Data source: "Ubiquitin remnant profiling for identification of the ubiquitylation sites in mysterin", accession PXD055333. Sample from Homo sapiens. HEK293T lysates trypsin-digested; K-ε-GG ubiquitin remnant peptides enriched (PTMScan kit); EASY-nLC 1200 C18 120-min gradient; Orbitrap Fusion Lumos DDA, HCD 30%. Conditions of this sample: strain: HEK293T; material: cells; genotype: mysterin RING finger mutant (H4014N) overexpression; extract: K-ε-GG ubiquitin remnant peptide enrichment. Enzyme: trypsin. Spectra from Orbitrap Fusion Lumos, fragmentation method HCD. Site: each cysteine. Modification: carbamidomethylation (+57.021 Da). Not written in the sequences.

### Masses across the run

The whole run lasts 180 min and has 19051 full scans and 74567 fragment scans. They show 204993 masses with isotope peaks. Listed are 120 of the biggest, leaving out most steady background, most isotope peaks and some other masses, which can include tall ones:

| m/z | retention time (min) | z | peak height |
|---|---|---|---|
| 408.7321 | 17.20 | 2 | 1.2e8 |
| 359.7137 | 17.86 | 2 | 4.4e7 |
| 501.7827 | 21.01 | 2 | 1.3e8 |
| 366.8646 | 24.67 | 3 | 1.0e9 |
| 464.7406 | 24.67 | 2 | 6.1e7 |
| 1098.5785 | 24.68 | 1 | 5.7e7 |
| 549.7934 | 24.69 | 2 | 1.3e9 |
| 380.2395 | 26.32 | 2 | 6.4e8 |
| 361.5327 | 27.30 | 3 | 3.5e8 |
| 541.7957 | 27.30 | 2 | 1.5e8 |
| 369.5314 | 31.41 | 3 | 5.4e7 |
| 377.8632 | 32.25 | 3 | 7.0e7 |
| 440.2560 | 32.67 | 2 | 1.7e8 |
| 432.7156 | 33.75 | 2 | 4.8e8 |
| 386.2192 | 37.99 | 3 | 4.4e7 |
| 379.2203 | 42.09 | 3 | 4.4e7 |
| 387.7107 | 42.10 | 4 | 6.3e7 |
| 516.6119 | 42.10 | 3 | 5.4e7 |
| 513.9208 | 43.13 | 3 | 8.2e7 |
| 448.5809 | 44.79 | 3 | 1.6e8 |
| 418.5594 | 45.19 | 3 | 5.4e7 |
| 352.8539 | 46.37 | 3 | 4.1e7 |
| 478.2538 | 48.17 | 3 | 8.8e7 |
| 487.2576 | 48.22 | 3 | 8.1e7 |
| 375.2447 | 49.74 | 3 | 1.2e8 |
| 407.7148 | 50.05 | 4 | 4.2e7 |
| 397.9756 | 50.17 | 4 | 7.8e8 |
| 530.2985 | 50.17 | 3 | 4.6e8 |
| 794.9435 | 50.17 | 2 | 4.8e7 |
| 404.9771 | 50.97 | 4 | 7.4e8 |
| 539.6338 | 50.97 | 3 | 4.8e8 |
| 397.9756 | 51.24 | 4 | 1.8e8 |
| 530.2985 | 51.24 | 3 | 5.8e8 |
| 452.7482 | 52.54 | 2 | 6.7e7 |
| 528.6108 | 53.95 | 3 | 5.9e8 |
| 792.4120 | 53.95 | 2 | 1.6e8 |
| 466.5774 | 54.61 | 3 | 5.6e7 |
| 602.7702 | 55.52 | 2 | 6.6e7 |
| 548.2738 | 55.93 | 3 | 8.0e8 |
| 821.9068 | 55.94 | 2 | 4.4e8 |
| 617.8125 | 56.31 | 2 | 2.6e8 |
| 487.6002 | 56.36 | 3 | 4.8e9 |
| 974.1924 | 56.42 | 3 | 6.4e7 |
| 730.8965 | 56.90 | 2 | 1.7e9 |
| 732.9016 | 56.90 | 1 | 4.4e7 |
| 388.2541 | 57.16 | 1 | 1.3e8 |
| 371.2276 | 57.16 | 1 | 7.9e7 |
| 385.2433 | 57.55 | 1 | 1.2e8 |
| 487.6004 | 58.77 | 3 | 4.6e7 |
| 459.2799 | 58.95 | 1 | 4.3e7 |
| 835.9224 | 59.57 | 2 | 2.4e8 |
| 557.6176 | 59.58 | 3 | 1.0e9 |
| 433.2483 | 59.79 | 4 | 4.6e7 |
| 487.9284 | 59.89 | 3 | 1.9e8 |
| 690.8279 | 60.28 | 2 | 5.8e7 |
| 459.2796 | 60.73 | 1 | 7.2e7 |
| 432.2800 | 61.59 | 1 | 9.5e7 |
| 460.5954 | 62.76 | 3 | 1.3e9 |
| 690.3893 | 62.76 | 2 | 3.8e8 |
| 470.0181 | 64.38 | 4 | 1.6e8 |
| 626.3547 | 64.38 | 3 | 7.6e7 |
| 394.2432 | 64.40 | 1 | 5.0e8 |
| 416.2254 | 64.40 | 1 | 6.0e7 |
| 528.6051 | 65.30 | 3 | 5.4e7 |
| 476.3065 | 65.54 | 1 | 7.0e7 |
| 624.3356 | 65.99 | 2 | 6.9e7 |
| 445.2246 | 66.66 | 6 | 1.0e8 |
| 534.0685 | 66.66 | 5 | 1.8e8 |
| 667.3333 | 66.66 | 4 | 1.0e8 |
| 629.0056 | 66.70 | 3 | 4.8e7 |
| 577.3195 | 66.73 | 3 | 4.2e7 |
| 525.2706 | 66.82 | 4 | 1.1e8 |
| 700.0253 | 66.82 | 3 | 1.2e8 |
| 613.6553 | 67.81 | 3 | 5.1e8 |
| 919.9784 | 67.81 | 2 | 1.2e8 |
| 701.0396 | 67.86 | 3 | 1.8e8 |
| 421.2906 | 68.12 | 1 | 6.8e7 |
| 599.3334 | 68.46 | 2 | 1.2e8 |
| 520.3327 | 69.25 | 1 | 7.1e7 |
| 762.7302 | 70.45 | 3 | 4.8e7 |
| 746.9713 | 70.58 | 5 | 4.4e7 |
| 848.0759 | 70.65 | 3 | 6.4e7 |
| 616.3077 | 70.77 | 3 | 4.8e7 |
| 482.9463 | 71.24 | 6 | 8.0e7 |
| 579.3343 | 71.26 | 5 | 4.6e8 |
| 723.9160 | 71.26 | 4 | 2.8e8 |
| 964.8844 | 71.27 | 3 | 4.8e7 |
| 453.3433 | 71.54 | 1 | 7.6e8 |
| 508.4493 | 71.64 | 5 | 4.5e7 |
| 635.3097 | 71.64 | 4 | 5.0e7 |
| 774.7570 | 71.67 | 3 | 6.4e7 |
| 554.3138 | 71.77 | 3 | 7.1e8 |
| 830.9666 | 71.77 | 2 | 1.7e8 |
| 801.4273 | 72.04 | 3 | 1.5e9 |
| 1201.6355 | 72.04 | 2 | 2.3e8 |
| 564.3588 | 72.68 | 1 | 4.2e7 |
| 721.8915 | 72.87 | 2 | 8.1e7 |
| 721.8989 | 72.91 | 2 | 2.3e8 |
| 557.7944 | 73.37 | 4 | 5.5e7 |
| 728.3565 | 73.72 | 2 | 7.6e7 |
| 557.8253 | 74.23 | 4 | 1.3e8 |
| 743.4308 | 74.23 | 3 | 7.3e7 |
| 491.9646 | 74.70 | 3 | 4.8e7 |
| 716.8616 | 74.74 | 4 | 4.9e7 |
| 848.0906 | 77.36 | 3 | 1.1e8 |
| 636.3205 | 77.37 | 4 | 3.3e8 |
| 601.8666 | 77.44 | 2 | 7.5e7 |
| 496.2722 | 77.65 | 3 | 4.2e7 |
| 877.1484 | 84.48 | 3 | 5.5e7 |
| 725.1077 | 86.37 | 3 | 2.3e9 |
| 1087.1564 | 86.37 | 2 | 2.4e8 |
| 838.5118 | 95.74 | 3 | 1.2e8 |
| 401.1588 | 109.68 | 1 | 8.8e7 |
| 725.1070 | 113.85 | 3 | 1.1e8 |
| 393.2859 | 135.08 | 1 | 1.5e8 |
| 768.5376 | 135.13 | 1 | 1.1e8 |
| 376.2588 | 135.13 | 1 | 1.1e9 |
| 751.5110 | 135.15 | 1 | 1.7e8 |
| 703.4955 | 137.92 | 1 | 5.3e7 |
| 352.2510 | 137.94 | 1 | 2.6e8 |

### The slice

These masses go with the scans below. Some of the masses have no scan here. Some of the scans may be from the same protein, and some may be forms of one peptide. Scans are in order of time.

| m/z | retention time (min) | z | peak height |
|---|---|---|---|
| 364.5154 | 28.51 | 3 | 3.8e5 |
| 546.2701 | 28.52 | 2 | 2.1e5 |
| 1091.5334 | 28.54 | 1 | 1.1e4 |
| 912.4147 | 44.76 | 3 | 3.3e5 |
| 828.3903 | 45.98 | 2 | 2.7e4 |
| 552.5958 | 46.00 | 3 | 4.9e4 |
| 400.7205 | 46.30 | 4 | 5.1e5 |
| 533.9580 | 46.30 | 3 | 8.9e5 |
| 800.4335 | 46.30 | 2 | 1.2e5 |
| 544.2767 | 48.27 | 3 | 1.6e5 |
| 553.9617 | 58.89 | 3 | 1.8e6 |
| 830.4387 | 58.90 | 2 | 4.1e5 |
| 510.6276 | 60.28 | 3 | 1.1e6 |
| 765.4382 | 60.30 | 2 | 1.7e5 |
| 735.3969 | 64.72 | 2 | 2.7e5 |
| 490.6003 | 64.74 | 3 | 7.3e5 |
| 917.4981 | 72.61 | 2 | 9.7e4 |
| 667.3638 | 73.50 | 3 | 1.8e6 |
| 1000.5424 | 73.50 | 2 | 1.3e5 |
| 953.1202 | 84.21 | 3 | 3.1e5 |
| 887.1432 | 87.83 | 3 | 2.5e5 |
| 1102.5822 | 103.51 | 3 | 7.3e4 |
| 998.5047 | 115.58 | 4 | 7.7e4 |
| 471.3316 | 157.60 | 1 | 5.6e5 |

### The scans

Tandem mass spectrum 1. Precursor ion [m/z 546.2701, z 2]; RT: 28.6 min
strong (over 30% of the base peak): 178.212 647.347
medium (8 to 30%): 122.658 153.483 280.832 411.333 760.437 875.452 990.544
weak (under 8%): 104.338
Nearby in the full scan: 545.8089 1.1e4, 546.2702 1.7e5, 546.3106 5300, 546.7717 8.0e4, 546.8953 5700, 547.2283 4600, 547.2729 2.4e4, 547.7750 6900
Best candidate: ESDITK[GG]ER [90%]
Protein: T-complex protein 1 subunit alpha (TCP1, P17987)
Annotated peaks: y4 (647.347) | y5 (760.437) | y6 (875.452)

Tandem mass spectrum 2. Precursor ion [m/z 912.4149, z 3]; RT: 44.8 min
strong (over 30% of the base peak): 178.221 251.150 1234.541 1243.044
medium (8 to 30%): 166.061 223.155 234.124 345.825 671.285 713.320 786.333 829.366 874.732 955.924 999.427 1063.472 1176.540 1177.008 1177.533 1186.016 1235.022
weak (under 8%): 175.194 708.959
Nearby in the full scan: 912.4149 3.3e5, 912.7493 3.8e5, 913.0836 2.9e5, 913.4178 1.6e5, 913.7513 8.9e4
Best candidate: LHPESK[GG]DDKHGSYEDAVHSGALND [35%] / LHPESKDDK[GG]HGSYEDAVHSGALND [25%]
Protein: T-complex protein 1 subunit alpha (TCP1, P17987), if the peptide is right
Annotated peaks (first sequence): a2 (223.155) | b2 (251.150) | y7 (713.320) | y15²⁺ (786.333) | y21-NH3²⁺ (1186.016) | y22-NH3²⁺ (1234.541) | y22²⁺ (1243.044)

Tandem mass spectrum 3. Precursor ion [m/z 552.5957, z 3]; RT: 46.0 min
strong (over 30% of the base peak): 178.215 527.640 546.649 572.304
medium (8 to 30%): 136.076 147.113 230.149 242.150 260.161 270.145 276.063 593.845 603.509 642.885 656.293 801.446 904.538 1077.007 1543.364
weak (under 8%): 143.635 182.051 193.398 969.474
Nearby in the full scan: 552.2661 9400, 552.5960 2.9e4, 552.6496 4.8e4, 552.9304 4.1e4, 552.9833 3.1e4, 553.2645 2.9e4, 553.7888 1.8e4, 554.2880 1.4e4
Best candidate: DCLINAAK[GG]TSM[Oxidation]SSK [90%]
Protein: T-complex protein 1 subunit alpha (TCP1, P17987)
Annotated peaks: y1 (147.113) | b2 (276.063) | y6 (656.293) | y8 (969.474)

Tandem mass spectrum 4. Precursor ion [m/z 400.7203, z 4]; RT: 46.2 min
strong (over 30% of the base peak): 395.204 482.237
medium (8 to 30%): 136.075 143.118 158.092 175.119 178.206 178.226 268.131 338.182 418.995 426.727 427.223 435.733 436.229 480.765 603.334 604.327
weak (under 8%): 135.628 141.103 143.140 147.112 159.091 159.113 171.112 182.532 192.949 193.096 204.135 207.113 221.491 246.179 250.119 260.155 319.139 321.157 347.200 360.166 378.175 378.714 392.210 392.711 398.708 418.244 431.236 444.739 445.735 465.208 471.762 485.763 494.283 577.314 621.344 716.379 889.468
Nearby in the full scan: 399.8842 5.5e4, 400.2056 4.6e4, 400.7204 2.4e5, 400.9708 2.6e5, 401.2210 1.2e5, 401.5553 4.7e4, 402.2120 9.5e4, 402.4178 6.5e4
Best candidate: QK[GG]IHPTSVISGYR [90%]
Protein: T-complex protein 1 subunit alpha (TCP1, P17987)
Annotated peaks: imm(Y) (136.075) | y1-NH3 (158.092) | y1 (175.119) | y2-NH3 (321.157) | y2 (338.182) | y3-NH3 (378.175) | y3 (395.204) | b7-H2O²⁺ (444.739) | y4-NH3 (465.208) | y4 (482.237) | y5-H2O (577.314) | b10²⁺ (603.334) | b4-NH3 (604.327) | b4 (621.344)

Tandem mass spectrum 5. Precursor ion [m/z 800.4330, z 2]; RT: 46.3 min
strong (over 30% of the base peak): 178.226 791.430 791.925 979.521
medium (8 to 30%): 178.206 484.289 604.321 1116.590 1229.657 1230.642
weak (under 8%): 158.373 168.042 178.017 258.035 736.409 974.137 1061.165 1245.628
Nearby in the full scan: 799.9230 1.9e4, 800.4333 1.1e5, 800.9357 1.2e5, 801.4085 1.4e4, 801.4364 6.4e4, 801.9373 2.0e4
Best candidate: QK[GG]IHPTSVISGYR [90%]
Protein: T-complex protein 1 subunit alpha (TCP1, P17987)
Annotated peaks: b3 (484.289) | b4-NH3 (604.321) | y12²⁺ (736.409) | precursor-H2O²⁺ (791.430) | precursor-NH3²⁺ (791.925) | y9 (979.521) | y10 (1116.590) | y11 (1229.657)

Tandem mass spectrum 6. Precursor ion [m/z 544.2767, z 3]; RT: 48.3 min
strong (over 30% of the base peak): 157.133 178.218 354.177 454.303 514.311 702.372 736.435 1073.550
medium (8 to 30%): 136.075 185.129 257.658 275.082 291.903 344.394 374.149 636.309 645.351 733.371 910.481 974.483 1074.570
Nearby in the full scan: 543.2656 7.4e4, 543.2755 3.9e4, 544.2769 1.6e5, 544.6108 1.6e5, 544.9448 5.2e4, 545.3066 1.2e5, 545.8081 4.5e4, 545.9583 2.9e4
Best candidate: ALNCVVGSQGMPK[GG]R [90%]
Protein: T-complex protein 1 subunit alpha (TCP1, P17987)
Annotated peaks: a2 (157.133) | b2 (185.129) | y3²⁺ (257.658) | int NC (275.082) | int NCV (374.149) | y3 (514.311) | y4 (645.351) | y5 (702.372) | y8 (974.483) | y9 (1073.550)

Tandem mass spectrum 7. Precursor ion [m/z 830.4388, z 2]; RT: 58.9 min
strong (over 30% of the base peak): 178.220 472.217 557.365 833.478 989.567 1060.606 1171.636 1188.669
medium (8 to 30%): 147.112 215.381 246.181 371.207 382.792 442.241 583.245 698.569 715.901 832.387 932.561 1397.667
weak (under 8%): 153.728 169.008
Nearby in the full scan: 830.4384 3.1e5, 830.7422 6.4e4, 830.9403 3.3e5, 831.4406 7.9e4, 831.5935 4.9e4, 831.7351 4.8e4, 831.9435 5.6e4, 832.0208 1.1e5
Best candidate: DNK[GG]QAGVFEPTIVK [99%]
Protein: T-complex protein 1 subunit alpha (TCP1, P17987)
Annotated peaks: y1 (147.112) | y2 (246.181) | int K[GG]Q (371.207) | int K[GG]QA (442.241) | b3 (472.217) | y5 (557.365) | b4-NH3 (583.245) | y12²⁺ (715.901) | y7 (833.478) | y8 (932.561) | y9 (989.567) | y10 (1060.606) | y11-NH3 (1171.636) | y11 (1188.669) | b12-NH3 (1397.667)

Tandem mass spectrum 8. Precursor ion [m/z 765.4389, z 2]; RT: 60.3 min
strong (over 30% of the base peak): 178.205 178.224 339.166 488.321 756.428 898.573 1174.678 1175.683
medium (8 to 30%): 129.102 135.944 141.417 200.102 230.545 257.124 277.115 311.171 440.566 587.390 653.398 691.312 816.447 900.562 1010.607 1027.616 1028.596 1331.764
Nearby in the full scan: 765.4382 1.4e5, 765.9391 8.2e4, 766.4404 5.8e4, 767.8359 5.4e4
Best candidate: QAGVFEPTIVK[GG]VK [98%]
Protein: T-complex protein 1 subunit alpha (TCP1, P17987)
Annotated peaks: y1-H2O (129.102) | b2 (200.102) | b3 (257.124) | b4-NH3 (339.166) | y3 (488.321) | y4 (587.390) | int PTIVK[GG] (653.398) | precursor-H2O²⁺ (756.428) | y7 (898.573) | y8-NH3 (1010.607) | y8 (1027.616) | y9 (1174.678) | y9 13C (1175.683)

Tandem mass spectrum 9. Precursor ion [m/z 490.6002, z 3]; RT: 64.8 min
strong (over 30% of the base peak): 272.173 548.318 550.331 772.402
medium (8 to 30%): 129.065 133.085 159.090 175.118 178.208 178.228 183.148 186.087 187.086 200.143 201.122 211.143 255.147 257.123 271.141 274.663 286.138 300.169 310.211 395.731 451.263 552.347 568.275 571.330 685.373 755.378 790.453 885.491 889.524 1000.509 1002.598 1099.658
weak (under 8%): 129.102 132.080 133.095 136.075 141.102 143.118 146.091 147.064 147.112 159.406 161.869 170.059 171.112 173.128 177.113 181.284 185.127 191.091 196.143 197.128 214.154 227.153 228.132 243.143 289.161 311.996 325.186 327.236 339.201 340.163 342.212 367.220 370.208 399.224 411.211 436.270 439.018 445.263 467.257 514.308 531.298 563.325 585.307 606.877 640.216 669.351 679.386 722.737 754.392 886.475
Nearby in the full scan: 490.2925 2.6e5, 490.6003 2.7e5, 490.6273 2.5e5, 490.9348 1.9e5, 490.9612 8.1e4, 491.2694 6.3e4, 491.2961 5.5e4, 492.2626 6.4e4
Best candidate: WIGLDLSNGK[GG]PR [99%]
Protein: T-complex protein 1 subunit alpha (TCP1, P17987)
Annotated peaks: imm(W) (159.090) | y1 (175.118) | y2-NH3 (255.147) | y2 (272.173) | int GLD (286.138) | b2 (300.169) | int IGLD (399.224) | y3 (514.308) | y4 (571.330) | b5 (585.307) | y5 (685.373) | y6-H2O (754.392) | y6-NH3 (755.378) | y6 (772.402) | y7 (885.491) | y8 (1000.509)

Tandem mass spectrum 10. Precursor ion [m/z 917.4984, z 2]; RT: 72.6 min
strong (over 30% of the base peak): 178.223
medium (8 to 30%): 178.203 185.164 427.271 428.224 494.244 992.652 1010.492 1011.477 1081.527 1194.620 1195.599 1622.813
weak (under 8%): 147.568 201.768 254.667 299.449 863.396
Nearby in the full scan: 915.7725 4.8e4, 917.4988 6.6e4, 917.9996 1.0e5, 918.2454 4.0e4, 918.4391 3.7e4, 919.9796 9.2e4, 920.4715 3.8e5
Best candidate: IVNAK[GG]IACLDFSLQK [60%]
Protein: T-complex protein 1 subunit alpha (TCP1, P17987), if the peptide is right
Annotated peaks: a2 (185.164) | int NAK[GG] (428.224) | y8 (1010.492) | y9 (1081.527) | y10 (1194.620) | b10-NH3 (1195.599)

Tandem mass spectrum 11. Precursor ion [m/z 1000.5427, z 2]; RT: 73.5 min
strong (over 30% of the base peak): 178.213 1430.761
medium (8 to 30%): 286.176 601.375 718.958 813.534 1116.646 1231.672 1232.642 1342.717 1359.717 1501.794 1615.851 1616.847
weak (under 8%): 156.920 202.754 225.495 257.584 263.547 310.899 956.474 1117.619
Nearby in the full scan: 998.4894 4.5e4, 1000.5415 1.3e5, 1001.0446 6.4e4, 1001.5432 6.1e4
Best candidate: TLAVNAAQDSTDLVAK[GG]LR [99%]
Protein: T-complex protein 1 subunit alpha (TCP1, P17987)
Annotated peaks: b3 (286.176) | y4 (601.375) | y6 (813.534) | y9 (1116.646) | y10 (1231.672) | y11-NH3 (1342.717) | y11 (1359.717) | y12 (1430.761) | y13 (1501.794) | y14 (1615.851) | y14 13C (1616.847)

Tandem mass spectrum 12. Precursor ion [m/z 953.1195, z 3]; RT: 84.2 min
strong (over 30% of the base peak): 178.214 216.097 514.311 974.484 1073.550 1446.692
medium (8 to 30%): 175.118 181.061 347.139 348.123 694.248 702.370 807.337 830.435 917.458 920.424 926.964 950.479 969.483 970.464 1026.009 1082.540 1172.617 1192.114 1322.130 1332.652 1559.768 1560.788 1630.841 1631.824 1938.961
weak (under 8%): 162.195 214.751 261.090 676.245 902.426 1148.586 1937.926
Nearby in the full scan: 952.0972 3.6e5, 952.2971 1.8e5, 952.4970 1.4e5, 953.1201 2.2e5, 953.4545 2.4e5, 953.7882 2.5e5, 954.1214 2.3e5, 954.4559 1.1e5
Compared with scan 6, this peptide measures about 1226.53 Da heavier. The peaks in common include scan 6's y3, y5, y8 and y9.
Best candidate: SQMESMLISGYALNCVVGSQGMPK[GG]R [99%]
Protein: T-complex protein 1 subunit alpha (TCP1, P17987)
Annotated peaks: y1 (175.118) | b2 (216.097) | int ME (261.090) | b3 (347.139) | int MES (348.123) | y3 (514.311) | b6-H2O (676.245) | b6 (694.248) | y5 (702.370) | b7 (807.337) | y6 (830.435) | b8-H2O (902.426) | y7 (917.458) | b8 (920.424) | y17²⁺ (969.483) | y8 (974.484) | y18²⁺ (1026.009) | y9 (1073.550) | y19²⁺ (1082.540) | y10 (1172.617) | y11 (1332.652) | y12 (1446.692) | y13 (1559.768) | y14 (1630.841) | y17 (1937.926)

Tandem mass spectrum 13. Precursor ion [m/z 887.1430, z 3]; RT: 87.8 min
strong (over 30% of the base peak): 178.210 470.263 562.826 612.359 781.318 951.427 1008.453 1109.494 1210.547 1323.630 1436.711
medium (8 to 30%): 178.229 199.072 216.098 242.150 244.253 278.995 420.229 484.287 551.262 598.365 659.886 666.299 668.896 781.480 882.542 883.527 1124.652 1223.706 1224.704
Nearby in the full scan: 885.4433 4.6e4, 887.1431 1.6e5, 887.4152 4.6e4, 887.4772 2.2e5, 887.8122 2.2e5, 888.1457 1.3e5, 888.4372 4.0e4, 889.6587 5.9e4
Best candidate: IQK[GG]ILATGANVILTTGGIDDMCLK [99%]
Protein: T-complex protein 1 subunit alpha (TCP1, P17987)
Annotated peaks: int TGG (216.098) | b2 (242.150) | y3 (420.229) | b3 (484.287) | y4 (551.262) | b10²⁺ (562.826) | b11²⁺ (612.359) | b12-H2O²⁺ (659.886) | y5 (666.299) | b12²⁺ (668.896) | y6 (781.318) | b6 (781.480) | b7 (882.542) | b17²⁺ (883.527) | y8 (951.427) | y9 (1008.453) | y10 (1109.494) | b10 (1124.652) | y11 (1210.547) | b11 (1223.706) | b11 13C (1224.704) | y12 (1323.630) | y13 (1436.711)

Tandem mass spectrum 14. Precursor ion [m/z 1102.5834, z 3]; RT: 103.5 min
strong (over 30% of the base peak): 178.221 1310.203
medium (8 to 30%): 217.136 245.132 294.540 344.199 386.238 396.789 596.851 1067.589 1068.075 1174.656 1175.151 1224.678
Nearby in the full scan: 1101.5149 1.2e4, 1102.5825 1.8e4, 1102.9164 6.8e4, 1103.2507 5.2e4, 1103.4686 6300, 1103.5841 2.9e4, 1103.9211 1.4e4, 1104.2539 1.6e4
Best candidate: MLVDDIGDVTITNDGATILK[GG]LLEVEHPAAK [60%]
Protein: T-complex protein 1 subunit alpha (TCP1, P17987), if the peptide is right
Annotated peaks: a2 (217.136) | b2 (245.132) | b3 (344.199) | y4 (386.238) | y19²⁺ (1067.589) | y21²⁺ (1174.656) | y21²⁺ 13C (1175.151) | y24²⁺ (1310.203)

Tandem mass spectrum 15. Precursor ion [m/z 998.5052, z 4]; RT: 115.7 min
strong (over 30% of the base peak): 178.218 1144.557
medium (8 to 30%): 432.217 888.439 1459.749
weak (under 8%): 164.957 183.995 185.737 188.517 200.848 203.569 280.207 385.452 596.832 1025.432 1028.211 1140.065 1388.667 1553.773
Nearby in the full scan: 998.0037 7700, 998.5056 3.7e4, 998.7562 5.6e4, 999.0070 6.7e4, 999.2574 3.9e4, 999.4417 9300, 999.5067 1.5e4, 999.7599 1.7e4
Best candidate: IAK[GG]ASGATILSTLANLEGEETFEAAMLGQAEEVVQER [60%]
Protein: T-complex protein 1 subunit alpha (TCP1, P17987), if the peptide is right
Annotated peaks: y3 (432.217) | y7 (888.439) | y10 (1144.557) | y12 (1388.667) | y13 (1459.749)

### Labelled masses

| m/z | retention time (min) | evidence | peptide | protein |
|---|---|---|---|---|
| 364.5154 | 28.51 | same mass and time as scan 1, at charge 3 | ESDITK[GG]ER | TCP1 |
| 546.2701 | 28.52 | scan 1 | ESDITK[GG]ER | TCP1 |
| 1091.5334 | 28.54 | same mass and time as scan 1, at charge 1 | ESDITK[GG]ER | TCP1 |
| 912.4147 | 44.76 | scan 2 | LHPESK[GG]DDKHGSYEDAVHSGALND (only a guess) | TCP1, if the peptide is right |
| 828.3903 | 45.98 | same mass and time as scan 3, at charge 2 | DCLINAAK[GG]TSM[Oxidation]SSK | TCP1 |
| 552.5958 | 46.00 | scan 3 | DCLINAAK[GG]TSM[Oxidation]SSK | TCP1 |
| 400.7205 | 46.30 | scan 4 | QK[GG]IHPTSVISGYR | TCP1 |
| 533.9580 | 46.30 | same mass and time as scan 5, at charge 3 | QK[GG]IHPTSVISGYR | TCP1 |
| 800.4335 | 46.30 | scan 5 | QK[GG]IHPTSVISGYR | TCP1 |
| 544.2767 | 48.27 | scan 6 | ALNCVVGSQGMPK[GG]R | TCP1 |
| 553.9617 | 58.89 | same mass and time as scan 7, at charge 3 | DNK[GG]QAGVFEPTIVK | TCP1 |
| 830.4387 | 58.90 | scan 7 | DNK[GG]QAGVFEPTIVK | TCP1 |
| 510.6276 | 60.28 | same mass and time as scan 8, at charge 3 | QAGVFEPTIVK[GG]VK | TCP1 |
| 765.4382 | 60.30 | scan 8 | QAGVFEPTIVK[GG]VK | TCP1 |
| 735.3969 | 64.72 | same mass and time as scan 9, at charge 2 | WIGLDLSNGK[GG]PR | TCP1 |
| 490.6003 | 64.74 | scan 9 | WIGLDLSNGK[GG]PR | TCP1 |
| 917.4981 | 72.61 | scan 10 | IVNAK[GG]IACLDFSLQK (uncertain) | TCP1, if the peptide is right |
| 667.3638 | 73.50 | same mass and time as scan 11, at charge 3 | TLAVNAAQDSTDLVAK[GG]LR | TCP1 |
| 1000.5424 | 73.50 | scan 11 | TLAVNAAQDSTDLVAK[GG]LR | TCP1 |
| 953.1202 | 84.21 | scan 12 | SQMESMLISGYALNCVVGSQGMPK[GG]R | TCP1 |
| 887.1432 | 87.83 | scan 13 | IQK[GG]ILATGANVILTTGGIDDMCLK | TCP1 |
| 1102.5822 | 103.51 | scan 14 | MLVDDIGDVTITNDGATILK[GG]LLEVEHPAAK (uncertain) | TCP1, if the peptide is right |
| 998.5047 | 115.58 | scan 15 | IAK[GG]ASGATILSTLANLEGEETFEAAMLGQAEEVVQER (uncertain) | TCP1, if the peptide is right |
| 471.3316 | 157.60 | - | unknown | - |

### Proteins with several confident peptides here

- Scans 1, 3, 4, 5, 6, 7, 8, 9, 11, 12 and 13: 10 peptides of T-complex protein 1 subunit alpha (TCP1, P17987). These scans cover residues 110-122, 146-159, 204-228, 267-298, 451-468 and 485-512 of its 556 residues. Scans 2, 10, 14 and 15 may belong here too.